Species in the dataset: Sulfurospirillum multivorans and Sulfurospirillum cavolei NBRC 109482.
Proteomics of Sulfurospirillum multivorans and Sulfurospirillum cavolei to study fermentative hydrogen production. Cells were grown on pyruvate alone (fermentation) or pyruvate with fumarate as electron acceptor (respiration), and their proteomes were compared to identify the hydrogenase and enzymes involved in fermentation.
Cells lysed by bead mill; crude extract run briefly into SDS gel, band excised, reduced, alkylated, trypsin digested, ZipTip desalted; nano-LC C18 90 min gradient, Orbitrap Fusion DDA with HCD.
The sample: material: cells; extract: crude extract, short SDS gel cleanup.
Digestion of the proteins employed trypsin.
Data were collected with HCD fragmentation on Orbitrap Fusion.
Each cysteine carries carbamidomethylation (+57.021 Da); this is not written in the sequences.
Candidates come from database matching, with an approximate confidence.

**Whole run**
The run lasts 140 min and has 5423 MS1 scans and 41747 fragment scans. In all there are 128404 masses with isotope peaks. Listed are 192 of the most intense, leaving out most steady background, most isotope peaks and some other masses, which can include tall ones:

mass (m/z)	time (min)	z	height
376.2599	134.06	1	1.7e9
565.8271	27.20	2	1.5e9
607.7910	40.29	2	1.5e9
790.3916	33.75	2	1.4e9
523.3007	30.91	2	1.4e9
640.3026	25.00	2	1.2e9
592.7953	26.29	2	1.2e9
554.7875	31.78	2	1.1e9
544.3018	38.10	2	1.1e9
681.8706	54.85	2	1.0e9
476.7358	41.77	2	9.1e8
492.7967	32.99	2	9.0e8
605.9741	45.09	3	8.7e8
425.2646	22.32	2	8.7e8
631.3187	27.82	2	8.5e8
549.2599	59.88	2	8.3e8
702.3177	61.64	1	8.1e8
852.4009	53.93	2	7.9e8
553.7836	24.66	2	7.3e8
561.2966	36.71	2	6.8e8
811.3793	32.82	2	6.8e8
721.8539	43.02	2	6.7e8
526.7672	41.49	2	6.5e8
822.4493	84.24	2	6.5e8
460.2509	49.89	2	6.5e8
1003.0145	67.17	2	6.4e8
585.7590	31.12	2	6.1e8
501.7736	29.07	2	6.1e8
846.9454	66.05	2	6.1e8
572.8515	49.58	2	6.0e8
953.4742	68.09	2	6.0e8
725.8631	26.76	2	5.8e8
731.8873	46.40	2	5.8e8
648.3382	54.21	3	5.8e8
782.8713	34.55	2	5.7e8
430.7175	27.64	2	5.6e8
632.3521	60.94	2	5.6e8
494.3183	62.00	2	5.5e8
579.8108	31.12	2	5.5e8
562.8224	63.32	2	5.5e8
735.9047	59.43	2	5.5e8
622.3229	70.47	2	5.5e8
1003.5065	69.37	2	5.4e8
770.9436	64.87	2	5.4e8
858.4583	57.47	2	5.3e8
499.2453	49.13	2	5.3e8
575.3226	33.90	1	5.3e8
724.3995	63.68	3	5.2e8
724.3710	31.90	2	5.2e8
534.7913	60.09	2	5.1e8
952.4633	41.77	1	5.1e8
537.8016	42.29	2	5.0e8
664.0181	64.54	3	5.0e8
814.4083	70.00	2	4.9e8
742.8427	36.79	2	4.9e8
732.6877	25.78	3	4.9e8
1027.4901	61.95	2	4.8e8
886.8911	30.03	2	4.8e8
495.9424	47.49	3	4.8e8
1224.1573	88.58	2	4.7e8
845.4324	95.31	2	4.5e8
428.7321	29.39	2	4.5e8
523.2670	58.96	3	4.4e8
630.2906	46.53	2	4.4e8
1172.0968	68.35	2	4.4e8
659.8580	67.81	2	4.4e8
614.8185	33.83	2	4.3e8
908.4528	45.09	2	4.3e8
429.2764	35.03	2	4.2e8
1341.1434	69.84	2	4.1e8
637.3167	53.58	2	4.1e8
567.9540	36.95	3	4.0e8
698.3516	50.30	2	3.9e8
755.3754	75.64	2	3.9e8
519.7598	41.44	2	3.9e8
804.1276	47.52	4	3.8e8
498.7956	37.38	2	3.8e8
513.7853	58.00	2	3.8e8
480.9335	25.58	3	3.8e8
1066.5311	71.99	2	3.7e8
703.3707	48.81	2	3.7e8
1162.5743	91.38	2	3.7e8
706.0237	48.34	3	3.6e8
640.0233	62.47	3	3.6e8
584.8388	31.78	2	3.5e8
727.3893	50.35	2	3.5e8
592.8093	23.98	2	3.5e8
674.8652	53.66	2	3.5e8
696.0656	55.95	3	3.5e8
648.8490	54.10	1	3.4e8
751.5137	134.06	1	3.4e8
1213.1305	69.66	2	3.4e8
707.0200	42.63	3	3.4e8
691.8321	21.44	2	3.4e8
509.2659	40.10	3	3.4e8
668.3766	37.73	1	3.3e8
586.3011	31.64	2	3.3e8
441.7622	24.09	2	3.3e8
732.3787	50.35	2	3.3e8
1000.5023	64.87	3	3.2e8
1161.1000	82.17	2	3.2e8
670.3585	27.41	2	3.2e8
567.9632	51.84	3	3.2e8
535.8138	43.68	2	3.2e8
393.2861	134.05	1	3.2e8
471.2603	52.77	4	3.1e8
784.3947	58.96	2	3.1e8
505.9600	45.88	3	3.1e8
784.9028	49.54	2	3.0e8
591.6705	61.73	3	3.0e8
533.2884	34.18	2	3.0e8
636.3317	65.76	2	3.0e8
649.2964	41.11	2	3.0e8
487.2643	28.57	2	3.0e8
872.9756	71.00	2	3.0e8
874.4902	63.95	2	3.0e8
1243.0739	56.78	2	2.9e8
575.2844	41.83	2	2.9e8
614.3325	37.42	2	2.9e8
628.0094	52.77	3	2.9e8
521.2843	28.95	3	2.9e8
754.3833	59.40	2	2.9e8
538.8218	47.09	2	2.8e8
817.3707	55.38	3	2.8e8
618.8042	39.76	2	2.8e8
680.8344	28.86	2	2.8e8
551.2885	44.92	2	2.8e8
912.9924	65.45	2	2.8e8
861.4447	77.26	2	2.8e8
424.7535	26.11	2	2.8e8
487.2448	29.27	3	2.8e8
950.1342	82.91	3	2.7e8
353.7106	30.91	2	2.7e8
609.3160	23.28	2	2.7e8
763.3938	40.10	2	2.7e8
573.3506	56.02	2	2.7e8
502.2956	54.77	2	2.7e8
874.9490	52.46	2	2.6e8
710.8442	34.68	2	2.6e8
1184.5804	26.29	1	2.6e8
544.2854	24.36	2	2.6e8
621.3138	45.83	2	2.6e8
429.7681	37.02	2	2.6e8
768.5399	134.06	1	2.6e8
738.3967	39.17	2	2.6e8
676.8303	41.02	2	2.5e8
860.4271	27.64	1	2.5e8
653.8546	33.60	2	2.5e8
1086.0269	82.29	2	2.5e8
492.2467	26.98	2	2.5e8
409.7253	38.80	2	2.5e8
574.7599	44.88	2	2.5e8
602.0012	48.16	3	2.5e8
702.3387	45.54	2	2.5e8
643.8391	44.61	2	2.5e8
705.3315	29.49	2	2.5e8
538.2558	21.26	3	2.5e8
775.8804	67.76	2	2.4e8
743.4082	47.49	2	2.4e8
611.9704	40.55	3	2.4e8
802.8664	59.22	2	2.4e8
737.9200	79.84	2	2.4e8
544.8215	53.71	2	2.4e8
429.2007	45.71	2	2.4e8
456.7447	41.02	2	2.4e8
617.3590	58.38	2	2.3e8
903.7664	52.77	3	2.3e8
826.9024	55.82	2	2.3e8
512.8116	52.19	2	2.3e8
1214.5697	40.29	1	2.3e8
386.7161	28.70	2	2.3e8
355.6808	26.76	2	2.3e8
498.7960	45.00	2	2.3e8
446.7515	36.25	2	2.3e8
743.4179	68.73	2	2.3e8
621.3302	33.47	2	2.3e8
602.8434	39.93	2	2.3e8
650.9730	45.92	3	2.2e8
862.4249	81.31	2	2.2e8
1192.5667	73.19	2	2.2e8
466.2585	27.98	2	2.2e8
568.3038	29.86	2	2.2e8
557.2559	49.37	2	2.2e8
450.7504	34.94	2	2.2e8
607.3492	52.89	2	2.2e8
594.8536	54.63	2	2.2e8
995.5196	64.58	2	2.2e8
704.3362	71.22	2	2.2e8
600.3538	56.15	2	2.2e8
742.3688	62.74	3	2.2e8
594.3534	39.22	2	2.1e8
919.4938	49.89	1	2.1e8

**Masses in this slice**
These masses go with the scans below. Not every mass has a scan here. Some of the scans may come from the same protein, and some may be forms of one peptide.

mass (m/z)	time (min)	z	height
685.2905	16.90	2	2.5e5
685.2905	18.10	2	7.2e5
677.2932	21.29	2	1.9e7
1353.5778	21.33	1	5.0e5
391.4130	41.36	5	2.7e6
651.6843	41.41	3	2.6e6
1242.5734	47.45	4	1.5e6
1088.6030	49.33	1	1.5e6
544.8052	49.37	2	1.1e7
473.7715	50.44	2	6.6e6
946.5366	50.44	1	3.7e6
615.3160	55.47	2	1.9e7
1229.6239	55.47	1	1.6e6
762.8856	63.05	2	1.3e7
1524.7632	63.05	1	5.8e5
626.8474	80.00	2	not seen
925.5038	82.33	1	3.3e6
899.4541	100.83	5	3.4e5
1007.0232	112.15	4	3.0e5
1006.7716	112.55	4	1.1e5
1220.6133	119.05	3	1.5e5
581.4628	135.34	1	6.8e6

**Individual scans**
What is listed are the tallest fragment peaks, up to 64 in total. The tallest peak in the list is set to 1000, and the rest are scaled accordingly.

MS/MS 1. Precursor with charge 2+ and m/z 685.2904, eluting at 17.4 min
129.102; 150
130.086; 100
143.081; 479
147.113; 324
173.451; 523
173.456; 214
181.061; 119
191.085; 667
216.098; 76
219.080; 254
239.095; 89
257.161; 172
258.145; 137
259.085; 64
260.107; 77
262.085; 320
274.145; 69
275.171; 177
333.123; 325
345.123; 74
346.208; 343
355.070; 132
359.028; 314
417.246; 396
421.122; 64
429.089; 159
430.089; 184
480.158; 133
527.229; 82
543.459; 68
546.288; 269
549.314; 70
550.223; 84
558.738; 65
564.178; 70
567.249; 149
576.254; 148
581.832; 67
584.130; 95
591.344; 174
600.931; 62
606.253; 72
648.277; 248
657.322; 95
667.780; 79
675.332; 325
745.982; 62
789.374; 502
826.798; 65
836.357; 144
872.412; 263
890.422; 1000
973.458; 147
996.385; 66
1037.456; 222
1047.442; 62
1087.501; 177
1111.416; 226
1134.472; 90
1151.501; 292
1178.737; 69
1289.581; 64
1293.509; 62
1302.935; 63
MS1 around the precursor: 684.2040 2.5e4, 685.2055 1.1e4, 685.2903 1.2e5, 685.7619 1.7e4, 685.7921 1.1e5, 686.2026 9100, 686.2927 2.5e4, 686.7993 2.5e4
Best candidate: SMNM[Oxidation]TNEEAAQK
P(correct): 99%
Other contenders: n/a
Interpreted peaks: 129.102 is y1-H2O; 130.086 is y1-NH3; 143.081 is int. AA; 147.113 is y1; 191.085 is a2; 216.098 is int. TN; 219.080 is b2; 257.161 is y2-H2O; 258.145 is y2-NH3; 262.085 is int. NM[Oxidation]; 275.171 is y2; 333.123 is b3; 346.208 is y3; 417.246 is y4; 480.158 is b4; 546.288 is y5; 564.178 is b5-NH3; 567.249 is y10-H2O²⁺; 576.254 is y10²⁺; 657.322 is y6-H2O; 675.332 is y6; 789.374 is y7; 872.412 is y8-H2O; 890.422 is y8; 973.458 is y9-CH4SO; 1037.456 is y9; 1087.501 is y10-CH4SO; 1134.472 is y10-NH3; 1151.501 is y10

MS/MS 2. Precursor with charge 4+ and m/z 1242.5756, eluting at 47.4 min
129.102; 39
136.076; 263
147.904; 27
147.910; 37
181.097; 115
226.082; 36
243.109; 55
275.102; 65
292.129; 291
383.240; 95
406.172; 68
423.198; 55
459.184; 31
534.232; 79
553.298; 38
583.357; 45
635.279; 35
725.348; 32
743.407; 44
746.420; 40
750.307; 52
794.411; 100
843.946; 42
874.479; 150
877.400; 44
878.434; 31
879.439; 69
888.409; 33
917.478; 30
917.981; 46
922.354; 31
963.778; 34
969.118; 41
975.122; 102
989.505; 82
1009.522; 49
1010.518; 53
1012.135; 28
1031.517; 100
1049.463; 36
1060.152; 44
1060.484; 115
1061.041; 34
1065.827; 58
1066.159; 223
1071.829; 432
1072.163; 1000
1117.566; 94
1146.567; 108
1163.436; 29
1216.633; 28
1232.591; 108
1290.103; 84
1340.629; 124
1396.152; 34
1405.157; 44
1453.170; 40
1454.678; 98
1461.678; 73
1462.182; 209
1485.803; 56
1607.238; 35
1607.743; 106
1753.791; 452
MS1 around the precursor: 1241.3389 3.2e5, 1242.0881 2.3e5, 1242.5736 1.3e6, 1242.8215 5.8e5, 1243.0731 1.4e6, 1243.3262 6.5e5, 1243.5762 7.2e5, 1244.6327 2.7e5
Best candidate: no peptide assigned

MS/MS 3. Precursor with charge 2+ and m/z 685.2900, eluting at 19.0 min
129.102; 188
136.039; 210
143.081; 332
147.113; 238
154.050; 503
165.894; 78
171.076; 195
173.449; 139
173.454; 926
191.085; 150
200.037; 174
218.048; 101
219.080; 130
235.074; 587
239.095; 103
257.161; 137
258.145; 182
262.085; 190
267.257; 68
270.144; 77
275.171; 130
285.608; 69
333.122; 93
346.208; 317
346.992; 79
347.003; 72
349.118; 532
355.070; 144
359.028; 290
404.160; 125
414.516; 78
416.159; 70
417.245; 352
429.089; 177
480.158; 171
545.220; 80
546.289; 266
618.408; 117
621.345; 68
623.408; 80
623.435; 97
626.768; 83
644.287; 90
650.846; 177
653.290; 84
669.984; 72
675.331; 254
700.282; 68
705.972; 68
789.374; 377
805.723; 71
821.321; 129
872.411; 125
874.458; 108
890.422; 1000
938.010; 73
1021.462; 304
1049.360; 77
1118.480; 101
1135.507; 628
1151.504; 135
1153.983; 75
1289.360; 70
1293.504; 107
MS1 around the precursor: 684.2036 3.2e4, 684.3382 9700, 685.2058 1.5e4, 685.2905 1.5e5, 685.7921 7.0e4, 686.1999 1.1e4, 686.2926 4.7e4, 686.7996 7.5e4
The same precursor as scan 1, but 2 min later. A modification may sit on another residue here, which would move the fragments between the two sites. Recurring here: scan 1's y1, y2, y3, y4, y5, y6, y7 and y8.
Best candidate: SM[Oxidation]NMTNEEAAQK
P(correct): 99%
Other contenders: n/a
Interpreted peaks: 129.102 is y1-H2O; 143.081 is int. AA; 147.113 is y1; 171.076 is b2-CH4SO; 235.074 is b2; 257.161 is y2-H2O; 258.145 is y2-NH3; 262.085 is int. M[Oxidation]N; 275.171 is y2; 346.208 is y3; 349.118 is b3; 416.159 is b4-CH4SO; 417.245 is y4; 480.158 is b4; 546.289 is y5; 653.290 is prec-CH4SO²⁺; 675.331 is y6; 789.374 is y7; 872.411 is y8-H2O; 890.422 is y8; 1021.462 is y9; 1118.480 is y10-NH3; 1135.507 is y10

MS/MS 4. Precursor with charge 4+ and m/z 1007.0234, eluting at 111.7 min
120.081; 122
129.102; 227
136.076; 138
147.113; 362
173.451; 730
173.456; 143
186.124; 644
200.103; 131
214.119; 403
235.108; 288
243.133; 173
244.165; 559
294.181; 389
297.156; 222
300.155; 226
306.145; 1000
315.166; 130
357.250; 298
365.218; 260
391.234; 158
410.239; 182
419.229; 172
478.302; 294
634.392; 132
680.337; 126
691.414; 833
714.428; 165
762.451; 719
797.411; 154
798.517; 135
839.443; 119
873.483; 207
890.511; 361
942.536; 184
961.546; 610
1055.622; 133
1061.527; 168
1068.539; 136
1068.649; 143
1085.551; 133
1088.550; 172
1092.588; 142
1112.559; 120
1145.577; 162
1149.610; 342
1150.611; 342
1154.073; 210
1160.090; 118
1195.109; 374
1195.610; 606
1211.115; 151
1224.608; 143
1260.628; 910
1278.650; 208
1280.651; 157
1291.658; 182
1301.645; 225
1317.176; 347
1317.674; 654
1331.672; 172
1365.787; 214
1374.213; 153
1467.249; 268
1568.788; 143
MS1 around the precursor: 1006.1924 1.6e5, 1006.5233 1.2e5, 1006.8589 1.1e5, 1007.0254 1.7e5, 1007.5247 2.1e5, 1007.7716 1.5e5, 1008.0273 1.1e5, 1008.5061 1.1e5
Best candidate: NVTIGEQIFQGHFPGHPIYPGVMILEGMAQAGGVLAFK selected as M+1
P(correct): 99%
Other contenders: n/a
Interpreted peaks: 120.081 is Imm-F; 129.102 is y1-H2O; 136.076 is Imm-Y; 147.113 is y1; 186.124 is a2; 200.103 is int. AQ; 214.119 is b2; 243.133 is int. LE; 294.181 is y2; 297.156 is b3-H2O; 300.155 is int. IGE; 315.166 is b3; 365.218 is y3; 410.239 is b4-H2O; 478.302 is y4; 634.392 is y6; 691.414 is y7; 762.451 is y8; 873.483 is y9-NH3; 890.511 is y9; 961.546 is y10; 1068.539 is b19²⁺; 1092.588 is y11; 1145.577 is b21²⁺; 1149.610 is y12; 1150.611 is y12 isotope; 1195.109 is b22²⁺; 1195.610 is b22²⁺ isotope; 1260.628 is b23²⁺; 1278.650 is y13; 1317.176 is b24²⁺; 1317.674 is b24²⁺ isotope; 1568.788 is b14

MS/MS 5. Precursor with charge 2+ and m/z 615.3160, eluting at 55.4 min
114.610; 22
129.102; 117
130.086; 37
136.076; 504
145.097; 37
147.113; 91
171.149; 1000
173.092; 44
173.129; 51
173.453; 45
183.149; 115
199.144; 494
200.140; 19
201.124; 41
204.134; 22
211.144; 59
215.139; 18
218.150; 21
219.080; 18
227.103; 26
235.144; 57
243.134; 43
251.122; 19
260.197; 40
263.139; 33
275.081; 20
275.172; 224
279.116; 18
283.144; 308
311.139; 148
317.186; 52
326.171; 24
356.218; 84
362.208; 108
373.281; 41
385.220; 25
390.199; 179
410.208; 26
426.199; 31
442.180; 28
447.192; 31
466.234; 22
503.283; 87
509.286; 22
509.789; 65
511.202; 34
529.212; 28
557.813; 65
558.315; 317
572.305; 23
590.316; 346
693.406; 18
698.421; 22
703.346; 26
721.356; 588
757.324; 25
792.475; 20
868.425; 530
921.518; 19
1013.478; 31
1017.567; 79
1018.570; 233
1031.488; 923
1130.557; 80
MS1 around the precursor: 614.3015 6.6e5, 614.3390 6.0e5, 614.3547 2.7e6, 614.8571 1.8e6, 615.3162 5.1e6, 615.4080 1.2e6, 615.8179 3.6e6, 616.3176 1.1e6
Best candidate: VVYFMSIDGAK
P(correct): 99%
Other contenders: n/a
Interpreted peaks: 129.102 is y1-H2O; 130.086 is y1-NH3; 136.076 is Imm-Y; 147.113 is y1; 171.149 is a2; 199.144 is b2; 200.140 is y2-H2O; 201.124 is y2-NH3; 218.150 is y2; 219.080 is int. MS; 235.144 is int. VY-CO; 251.122 is int. FM-CO; 263.139 is int. VY; 275.172 is y3; 279.116 is int. FM; 283.144 is int. YF-CO; 311.139 is int. YF; 362.208 is b3; 390.199 is y4; 410.208 is int. VYF; 426.199 is y8-NH3²⁺; 442.180 is int. YFM; 447.192 is int. MSID; 503.283 is y5; 529.212 is int. YFMS; 572.305 is y6-H2O; 590.316 is y6; 703.346 is y7-H2O; 721.356 is y7; 868.425 is y8; 1013.478 is y9-H2O; 1031.488 is y9; 1130.557 is y10

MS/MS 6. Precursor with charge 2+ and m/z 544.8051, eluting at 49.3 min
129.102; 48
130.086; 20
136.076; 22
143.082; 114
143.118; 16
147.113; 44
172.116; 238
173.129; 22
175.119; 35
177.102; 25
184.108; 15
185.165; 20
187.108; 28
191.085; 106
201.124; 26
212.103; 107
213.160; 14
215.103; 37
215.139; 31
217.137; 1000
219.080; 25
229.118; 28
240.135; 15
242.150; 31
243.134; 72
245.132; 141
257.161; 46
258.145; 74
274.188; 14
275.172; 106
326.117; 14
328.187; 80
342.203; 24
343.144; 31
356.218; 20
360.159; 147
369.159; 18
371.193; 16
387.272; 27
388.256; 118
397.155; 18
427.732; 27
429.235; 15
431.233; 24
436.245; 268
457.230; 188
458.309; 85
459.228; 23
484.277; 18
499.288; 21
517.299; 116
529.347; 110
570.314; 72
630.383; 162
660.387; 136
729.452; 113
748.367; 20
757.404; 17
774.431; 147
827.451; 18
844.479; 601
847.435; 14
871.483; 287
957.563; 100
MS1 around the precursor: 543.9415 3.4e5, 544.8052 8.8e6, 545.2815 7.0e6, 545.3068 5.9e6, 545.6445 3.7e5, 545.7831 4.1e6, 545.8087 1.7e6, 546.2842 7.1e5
Best candidate: MIDVIEIQK
P(correct): 99%
Other contenders: n/a
Interpreted peaks: 129.102 is y1-H2O; 130.086 is y1-NH3; 147.113 is y1; 185.165 is int. VI-CO; 187.108 is int. DV-CO; 201.124 is int. ID-CO; 213.160 is int. VI; 215.103 is int. DV; 215.139 is int. IE-CO; 217.137 is a2; 229.118 is int. ID; 242.150 is int. IQ; 243.134 is int. IE; 245.132 is b2; 257.161 is y2-H2O; 258.145 is y2-NH3; 275.172 is y2; 328.187 is int. IDV; 342.203 is int. VIE; 356.218 is int. IEI; 360.159 is b3; 371.193 is int. EIQ; 388.256 is y3; 431.233 is a4; 457.230 is int. DVIE; 459.228 is b4; 484.277 is int. IEIQ; 499.288 is y4-H2O; 517.299 is y4; 630.383 is y5; 729.452 is y6; 827.451 is y7-NH3; 844.479 is y7; 957.563 is y8

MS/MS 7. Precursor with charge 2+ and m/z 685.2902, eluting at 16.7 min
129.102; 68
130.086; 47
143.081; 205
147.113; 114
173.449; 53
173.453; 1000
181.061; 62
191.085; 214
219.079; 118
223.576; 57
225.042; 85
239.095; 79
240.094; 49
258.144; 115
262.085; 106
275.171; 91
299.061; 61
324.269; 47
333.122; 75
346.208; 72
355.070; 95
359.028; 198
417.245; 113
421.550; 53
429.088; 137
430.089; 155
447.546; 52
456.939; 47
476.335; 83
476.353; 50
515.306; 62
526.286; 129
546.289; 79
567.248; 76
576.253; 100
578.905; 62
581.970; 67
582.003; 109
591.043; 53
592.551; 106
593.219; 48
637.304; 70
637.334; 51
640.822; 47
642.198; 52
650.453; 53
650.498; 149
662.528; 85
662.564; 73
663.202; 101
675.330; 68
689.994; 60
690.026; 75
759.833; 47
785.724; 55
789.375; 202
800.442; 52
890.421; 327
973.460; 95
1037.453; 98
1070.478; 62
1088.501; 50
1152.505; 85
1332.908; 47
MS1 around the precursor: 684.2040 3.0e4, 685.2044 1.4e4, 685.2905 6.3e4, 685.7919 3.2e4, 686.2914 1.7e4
Same precursor as scan 1. Shared peaks include scan 1's y3, y4, y5, y6, y7, y8, y9 and y10²⁺.
Best candidate: SMNM[Oxidation]TNEEAAQK
P(correct): 99%
Other contenders: n/a
Interpreted peaks: 129.102 is y1-H2O; 130.086 is y1-NH3; 147.113 is y1; 191.085 is a2; 219.079 is b2; 258.144 is y2-NH3; 275.171 is y2; 333.122 is b3; 346.208 is y3; 417.245 is y4; 546.289 is y5; 567.248 is y10-H2O²⁺; 576.253 is y10²⁺; 675.330 is y6; 789.375 is y7; 890.421 is y8; 973.460 is y9-CH4SO; 1037.453 is y9

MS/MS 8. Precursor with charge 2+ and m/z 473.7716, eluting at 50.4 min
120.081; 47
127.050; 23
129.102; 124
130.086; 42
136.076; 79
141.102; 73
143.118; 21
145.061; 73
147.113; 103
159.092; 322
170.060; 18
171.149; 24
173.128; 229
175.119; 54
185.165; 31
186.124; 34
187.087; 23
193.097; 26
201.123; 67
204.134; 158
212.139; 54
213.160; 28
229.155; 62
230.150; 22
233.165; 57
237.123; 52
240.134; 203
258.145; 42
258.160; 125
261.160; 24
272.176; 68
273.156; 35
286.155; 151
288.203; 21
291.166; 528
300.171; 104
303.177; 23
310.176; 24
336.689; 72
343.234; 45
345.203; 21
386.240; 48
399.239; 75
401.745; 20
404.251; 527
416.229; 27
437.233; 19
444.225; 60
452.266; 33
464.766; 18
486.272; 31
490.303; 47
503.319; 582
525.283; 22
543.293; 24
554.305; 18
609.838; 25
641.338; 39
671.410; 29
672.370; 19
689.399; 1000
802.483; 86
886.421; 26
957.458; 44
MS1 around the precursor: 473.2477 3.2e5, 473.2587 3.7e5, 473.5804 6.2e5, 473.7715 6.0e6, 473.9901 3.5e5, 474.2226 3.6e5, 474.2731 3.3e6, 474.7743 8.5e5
Best candidate: GSIWVLSGK
P(correct): 99%
Other contenders: n/a
Interpreted peaks: 127.050 is b2-H2O; 129.102 is y1-H2O; 130.086 is y1-NH3; 145.061 is b2; 147.113 is y1; 159.092 is Imm-W; 185.165 is int. VL-CO; 186.124 is y2-H2O; 204.134 is y2; 213.160 is int. VL; 230.150 is a3; 240.134 is b3-H2O; 258.145 is b3; 258.160 is int. WV-CO; 272.176 is int. IW-CO; 273.156 is y3-H2O; 286.155 is int. WV; 291.166 is y3; 300.171 is int. IW; 336.689 is y6-NH3²⁺; 345.203 is y6²⁺; 386.240 is y4-H2O; 399.239 is int. IWV; 401.745 is y7²⁺; 404.251 is y4; 416.229 is a4; 444.225 is b4; 464.766 is prec-H2O²⁺; 486.272 is int. SIWV; 503.319 is y5; 525.283 is b5-H2O; 543.293 is b5; 672.370 is y6-NH3; 689.399 is y6; 802.483 is y7
Apparently also in the isolation window: SIFLANMSHEIR, 3+, precursor 473.25. Ions: 175.119 is y1; 201.123 is b2; 288.203 is y2; 554.305 is y4; 641.338 is y5; 886.421 is y7; 957.458 is y8

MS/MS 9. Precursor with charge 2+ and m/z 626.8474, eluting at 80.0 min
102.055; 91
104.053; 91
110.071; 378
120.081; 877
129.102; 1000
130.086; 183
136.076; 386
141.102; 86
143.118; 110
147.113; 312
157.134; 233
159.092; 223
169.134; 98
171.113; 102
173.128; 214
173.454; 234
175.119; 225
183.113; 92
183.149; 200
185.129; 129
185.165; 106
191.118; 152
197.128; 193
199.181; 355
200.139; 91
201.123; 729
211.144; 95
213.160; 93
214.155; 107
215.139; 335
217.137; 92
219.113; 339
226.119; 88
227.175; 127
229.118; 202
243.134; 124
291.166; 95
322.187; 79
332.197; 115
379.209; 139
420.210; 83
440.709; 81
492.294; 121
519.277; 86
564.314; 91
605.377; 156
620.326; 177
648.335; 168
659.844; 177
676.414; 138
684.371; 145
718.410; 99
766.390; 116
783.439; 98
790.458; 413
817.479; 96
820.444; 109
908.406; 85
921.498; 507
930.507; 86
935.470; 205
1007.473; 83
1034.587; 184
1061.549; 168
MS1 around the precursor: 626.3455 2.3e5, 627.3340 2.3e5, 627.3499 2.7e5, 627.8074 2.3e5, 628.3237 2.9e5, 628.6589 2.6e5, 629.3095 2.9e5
Best candidate: FAIMNALIGFR
P(correct): 99%
Other contenders: n/a
Interpreted peaks: 104.053 is Imm-M; 120.081 is Imm-F; 175.119 is y1; 191.118 is a2; 219.113 is b2; 322.187 is y2; 332.197 is b3; 379.209 is y3; 492.294 is y4; 605.377 is y5; 676.414 is y6; 790.458 is y7; 921.498 is y8; 1034.587 is y9; 1061.549 is b10-NH3

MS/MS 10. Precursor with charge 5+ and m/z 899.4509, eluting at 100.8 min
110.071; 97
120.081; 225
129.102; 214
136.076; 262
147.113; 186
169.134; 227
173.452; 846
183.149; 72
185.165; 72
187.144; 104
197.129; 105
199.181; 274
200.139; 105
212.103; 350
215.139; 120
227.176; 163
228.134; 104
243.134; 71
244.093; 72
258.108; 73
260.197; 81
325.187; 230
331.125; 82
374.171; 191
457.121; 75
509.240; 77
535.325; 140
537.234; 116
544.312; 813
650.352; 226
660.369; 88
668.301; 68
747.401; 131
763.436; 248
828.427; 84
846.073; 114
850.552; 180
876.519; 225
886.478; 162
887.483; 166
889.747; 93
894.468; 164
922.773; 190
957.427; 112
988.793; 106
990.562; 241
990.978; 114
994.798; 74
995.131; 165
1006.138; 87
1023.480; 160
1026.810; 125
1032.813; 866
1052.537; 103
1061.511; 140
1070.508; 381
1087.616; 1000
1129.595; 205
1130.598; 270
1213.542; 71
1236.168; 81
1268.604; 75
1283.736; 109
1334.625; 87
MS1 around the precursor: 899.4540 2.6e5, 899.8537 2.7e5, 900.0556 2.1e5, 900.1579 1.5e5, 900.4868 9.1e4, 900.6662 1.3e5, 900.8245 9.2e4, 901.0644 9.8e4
Best candidate: unknown

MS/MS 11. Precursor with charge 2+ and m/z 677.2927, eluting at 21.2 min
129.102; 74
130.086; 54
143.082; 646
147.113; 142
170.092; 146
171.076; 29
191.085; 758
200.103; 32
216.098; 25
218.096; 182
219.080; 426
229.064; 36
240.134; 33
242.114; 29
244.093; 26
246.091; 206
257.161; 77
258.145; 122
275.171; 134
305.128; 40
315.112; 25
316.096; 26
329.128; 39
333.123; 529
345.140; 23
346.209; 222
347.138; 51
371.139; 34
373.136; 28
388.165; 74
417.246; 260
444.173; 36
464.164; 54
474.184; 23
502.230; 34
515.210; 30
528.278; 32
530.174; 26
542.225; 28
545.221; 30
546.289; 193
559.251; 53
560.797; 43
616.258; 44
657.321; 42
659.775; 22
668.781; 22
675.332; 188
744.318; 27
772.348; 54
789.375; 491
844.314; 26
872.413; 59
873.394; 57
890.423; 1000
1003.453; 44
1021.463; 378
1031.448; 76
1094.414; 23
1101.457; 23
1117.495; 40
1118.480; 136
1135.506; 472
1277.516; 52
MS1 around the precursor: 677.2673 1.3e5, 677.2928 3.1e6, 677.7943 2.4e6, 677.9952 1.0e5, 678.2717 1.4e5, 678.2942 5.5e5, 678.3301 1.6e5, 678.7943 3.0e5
Relative to scan 3, this peptide measures about 15.99 Da lighter. Recurring here: that scan's y3, y4, y5, y6, y7, y8, y9 and y10. Moved by the same mass: that scan's b2 to 219.080, b3 to 333.123, b4 to 464.164.
Best candidate: SMNMTNEEAAQK
P(correct): 99%
Other contenders: n/a
Interpreted peaks: 129.102 is y1-H2O; 130.086 is y1-NH3; 143.082 is int. AA; 147.113 is y1; 191.085 is a2; 200.103 is int. AQ; 216.098 is int. TN; 218.096 is int. MN-CO; 219.080 is b2; 244.093 is int. NE; 246.091 is int. MN; 257.161 is y2-H2O; 258.145 is y2-NH3; 275.171 is y2; 305.128 is a3; 315.112 is b3-H2O; 316.096 is b3-NH3; 329.128 is int. NMT-H2O; 333.123 is b3; 345.140 is int. TNE; 346.209 is y3; 347.138 is int. NMT; 373.136 is int. NEE; 417.246 is y4; 444.173 is int. NEEA; 464.164 is b4; 474.184 is int. TNEE; 502.230 is y9-H2O²⁺; 528.278 is y5-H2O; 546.289 is y5; 559.251 is y10-H2O²⁺; 657.321 is y6-H2O; 668.781 is prec-NH3²⁺; 675.332 is y6; 772.348 is y7-NH3; 789.375 is y7; 872.413 is y8-H2O; 873.394 is y8-NH3; 890.423 is y8; 1003.453 is y9-H2O; 1021.463 is y9; 1117.495 is y10-H2O; 1118.480 is y10-NH3; 1135.506 is y10

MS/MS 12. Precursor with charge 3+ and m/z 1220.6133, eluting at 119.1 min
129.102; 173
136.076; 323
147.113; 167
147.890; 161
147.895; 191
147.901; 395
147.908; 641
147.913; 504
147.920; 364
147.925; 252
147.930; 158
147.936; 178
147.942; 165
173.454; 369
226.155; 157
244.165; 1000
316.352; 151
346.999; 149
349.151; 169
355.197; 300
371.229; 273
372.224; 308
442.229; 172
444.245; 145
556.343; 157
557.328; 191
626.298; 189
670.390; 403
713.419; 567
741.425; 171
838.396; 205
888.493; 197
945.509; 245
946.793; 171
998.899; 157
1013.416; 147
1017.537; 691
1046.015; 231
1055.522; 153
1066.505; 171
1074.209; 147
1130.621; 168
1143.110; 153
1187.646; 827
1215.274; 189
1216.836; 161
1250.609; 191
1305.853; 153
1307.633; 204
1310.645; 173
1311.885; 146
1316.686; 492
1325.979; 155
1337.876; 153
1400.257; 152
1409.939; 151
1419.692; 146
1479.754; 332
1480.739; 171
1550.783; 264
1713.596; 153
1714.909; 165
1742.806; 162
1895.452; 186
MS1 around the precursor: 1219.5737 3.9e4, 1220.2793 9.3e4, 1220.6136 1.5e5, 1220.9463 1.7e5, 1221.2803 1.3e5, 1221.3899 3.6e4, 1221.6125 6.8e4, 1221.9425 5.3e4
Best candidate: no reliable match

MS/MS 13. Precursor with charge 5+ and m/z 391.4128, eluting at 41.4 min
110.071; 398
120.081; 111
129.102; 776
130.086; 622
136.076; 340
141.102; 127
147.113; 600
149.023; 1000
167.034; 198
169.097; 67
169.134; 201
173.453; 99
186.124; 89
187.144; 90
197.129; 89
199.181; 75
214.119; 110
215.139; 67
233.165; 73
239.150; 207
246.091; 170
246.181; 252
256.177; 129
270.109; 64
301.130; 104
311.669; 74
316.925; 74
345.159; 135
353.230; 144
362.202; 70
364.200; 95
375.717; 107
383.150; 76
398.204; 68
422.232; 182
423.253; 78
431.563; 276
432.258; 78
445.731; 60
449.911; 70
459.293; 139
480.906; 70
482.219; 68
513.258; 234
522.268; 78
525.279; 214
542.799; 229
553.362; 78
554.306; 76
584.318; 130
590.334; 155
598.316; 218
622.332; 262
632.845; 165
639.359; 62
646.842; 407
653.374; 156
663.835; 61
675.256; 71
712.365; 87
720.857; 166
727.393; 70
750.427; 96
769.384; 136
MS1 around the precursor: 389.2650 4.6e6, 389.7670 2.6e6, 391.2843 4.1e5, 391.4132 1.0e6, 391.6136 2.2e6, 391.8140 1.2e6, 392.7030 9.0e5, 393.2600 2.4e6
Best candidate: APVRPGDKLEYHMNVVK
P(correct): 90%
Other contenders: n/a
Interpreted peaks: 110.071 is Imm-H; 129.102 is y1-H2O; 130.086 is y1-NH3; 136.076 is Imm-Y; 141.102 is a2; 147.113 is y1; 169.097 is b2; 246.181 is y2; 270.109 is int. PGD; 345.159 is int. MNV; 353.230 is int. PVR; 364.200 is y6²⁺; 383.150 is int. HMN; 398.204 is int. PGDK; 445.731 is y7²⁺; 459.293 is y4; 482.219 is int. HMNV; 590.334 is y5; 622.332 is y10-NH3²⁺; 727.393 is y6

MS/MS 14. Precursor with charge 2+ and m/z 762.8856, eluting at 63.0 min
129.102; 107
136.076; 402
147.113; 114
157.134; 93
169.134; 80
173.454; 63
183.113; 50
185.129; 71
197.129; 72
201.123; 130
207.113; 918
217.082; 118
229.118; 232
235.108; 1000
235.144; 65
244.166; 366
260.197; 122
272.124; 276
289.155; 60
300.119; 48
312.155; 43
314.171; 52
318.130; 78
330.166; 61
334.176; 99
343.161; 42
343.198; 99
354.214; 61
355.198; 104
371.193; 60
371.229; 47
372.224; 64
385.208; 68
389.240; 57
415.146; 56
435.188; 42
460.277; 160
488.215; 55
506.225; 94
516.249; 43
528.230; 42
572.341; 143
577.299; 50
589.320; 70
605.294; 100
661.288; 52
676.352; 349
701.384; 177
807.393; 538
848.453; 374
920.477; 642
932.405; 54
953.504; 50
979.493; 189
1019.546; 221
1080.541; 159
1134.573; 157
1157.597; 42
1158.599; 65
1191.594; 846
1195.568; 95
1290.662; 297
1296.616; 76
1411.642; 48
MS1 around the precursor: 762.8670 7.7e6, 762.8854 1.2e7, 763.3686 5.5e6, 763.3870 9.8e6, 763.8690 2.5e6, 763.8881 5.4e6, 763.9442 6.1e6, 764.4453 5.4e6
Best candidate: AYVGDVLMSEAELK
P(correct): 99%
Other contenders: n/a
Interpreted peaks: 129.102 is y1-H2O; 136.076 is Imm-Y; 147.113 is y1; 207.113 is a2; 217.082 is int. SE; 235.108 is b2; 260.197 is y2; 272.124 is int. VGD; 314.171 is int. AEL; 334.176 is b3; 371.193 is int. VGDV; 371.229 is y3-H2O; 385.208 is int. GDVL; 389.240 is y3; 435.188 is int. YVGD; 460.277 is y4; 488.215 is b5-H2O; 506.225 is b5; 577.299 is a6; 589.320 is y5; 605.294 is b6; 676.352 is y6; 807.393 is y7; 920.477 is y8; 1019.546 is y9; 1134.573 is y10; 1191.594 is y11; 1290.662 is y12

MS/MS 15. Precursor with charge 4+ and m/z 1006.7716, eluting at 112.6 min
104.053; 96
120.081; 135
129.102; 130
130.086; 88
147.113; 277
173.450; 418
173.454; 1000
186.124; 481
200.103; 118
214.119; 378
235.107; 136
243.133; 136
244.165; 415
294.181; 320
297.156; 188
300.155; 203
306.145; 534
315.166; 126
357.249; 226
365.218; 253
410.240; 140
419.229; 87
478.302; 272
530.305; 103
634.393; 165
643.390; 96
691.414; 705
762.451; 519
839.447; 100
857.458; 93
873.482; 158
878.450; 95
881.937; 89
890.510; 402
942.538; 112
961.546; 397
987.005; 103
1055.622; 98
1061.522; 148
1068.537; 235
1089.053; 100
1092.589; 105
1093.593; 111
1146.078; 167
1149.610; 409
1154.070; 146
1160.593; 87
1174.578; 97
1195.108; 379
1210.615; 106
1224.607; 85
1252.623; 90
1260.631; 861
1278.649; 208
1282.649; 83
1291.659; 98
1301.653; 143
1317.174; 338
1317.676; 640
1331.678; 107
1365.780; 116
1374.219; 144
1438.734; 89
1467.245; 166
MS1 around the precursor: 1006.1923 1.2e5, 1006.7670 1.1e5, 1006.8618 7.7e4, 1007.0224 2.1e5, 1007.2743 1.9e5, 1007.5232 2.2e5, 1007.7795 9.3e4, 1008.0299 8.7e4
Best candidate: NVTIGEQIFQGHFPGHPIYPGVMILEGMAQAGGVLAFK
P(correct): 99%
Other contenders: n/a
Interpreted peaks: 104.053 is Imm-M; 120.081 is Imm-F; 129.102 is y1-H2O; 130.086 is y1-NH3; 147.113 is y1; 186.124 is a2; 200.103 is int. AQ; 214.119 is b2; 243.133 is int. LE; 294.181 is y2; 297.156 is b3-H2O; 300.155 is int. IGE; 315.166 is b3; 365.218 is y3; 410.240 is b4-H2O; 478.302 is y4; 634.393 is y6; 691.414 is y7; 762.451 is y8; 873.482 is y9-NH3; 878.450 is b24³⁺; 881.937 is b16²⁺; 890.510 is y9; 961.546 is y10; 987.005 is b18²⁺; 1068.537 is b19²⁺; 1092.589 is y11; 1093.593 is y11 isotope; 1149.610 is y12; 1195.108 is b22²⁺; 1260.631 is b23²⁺; 1278.649 is y13; 1317.174 is b24²⁺; 1317.676 is b24²⁺ isotope; 1438.734 is y28-H2O²⁺

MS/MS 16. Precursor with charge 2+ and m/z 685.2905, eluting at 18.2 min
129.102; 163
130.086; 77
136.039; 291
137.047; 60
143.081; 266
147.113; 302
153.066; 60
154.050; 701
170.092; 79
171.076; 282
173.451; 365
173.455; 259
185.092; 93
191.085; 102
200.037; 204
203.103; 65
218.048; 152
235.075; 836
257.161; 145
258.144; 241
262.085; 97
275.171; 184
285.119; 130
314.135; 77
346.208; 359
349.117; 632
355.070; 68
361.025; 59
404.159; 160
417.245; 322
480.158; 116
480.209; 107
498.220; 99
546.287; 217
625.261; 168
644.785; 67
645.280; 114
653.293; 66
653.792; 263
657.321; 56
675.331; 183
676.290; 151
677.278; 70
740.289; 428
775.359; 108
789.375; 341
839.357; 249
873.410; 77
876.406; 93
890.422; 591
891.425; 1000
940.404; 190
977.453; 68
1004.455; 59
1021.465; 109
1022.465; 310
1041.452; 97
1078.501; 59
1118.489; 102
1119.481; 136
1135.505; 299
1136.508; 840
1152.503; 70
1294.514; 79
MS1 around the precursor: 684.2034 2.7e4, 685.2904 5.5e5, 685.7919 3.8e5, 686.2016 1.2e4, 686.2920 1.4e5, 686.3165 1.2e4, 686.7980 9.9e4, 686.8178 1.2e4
Same precursor as scan 1. A modification may sit on another residue here, which would move the fragments between the two sites. Shared peaks include scan 1's y1, y2, y3, y4, y5, y6, y7 and y8.
Best candidate: SM[Oxidation]NMTNEEAAQK
P(correct): 99%
Other contenders: n/a
Interpreted peaks: 129.102 is y1-H2O; 130.086 is y1-NH3; 147.113 is y1; 171.076 is b2-CH4SO; 235.075 is b2; 257.161 is y2-H2O; 258.144 is y2-NH3; 275.171 is y2; 285.119 is b3-CH4SO; 346.208 is y3; 349.117 is b3; 417.245 is y4; 480.158 is b4; 546.287 is y5; 653.293 is prec-CH4SO²⁺; 657.321 is y6-H2O; 675.331 is y6; 676.290 is prec-H2O²⁺; 789.375 is y7; 890.422 is y8; 1021.465 is y9; 1135.505 is y10

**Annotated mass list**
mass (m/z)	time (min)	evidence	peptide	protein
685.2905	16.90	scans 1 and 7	SMNM[Oxidation]TNEEAAQK	fabZ
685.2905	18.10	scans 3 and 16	SM[Oxidation]NMTNEEAAQK	fabZ
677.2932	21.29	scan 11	SMNMTNEEAAQK	fabZ
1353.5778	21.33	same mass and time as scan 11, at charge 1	SMNMTNEEAAQK	fabZ
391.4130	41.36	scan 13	APVRPGDKLEYHMNVVK	fabZ
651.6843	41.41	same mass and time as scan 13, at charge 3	APVRPGDKLEYHMNVVK	fabZ
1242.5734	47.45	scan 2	unknown	-
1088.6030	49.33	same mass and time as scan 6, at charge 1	MIDVIEIQK	fabZ
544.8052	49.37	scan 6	MIDVIEIQK	fabZ
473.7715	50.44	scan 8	GSIWVLSGK	fabZ
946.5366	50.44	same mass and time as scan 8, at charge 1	GSIWVLSGK	fabZ
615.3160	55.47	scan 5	VVYFMSIDGAK	fabZ
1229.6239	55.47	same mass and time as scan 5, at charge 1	VVYFMSIDGAK	fabZ
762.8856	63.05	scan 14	AYVGDVLMSEAELK	fabZ
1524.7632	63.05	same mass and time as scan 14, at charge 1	AYVGDVLMSEAELK	fabZ
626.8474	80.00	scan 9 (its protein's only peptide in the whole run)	FAIMNALIGFR	Aminodeoxychorismate lyase (A0AA86ANA0) (rests on one peptide)
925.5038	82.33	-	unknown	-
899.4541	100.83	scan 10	unknown	-
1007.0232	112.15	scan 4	NVTIGEQIFQGHFPGHPIYPGVMILEGMAQAGGVLAFK selected as M+1	fabZ
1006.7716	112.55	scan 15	NVTIGEQIFQGHFPGHPIYPGVMILEGMAQAGGVLAFK	fabZ
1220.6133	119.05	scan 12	unknown	-
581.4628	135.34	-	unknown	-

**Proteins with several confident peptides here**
- Scans 1, 3, 4, 5, 6, 7, 8, 11, 13, 14, 15 and 16: 7 peptides of 3-hydroxyacyl-[acyl-carrier-protein] dehydratase FabZ (fabZ, A0AA86AL06). These scans cover residues 1-9, 37-97, 100-116 and 119-141 of its 147 residues.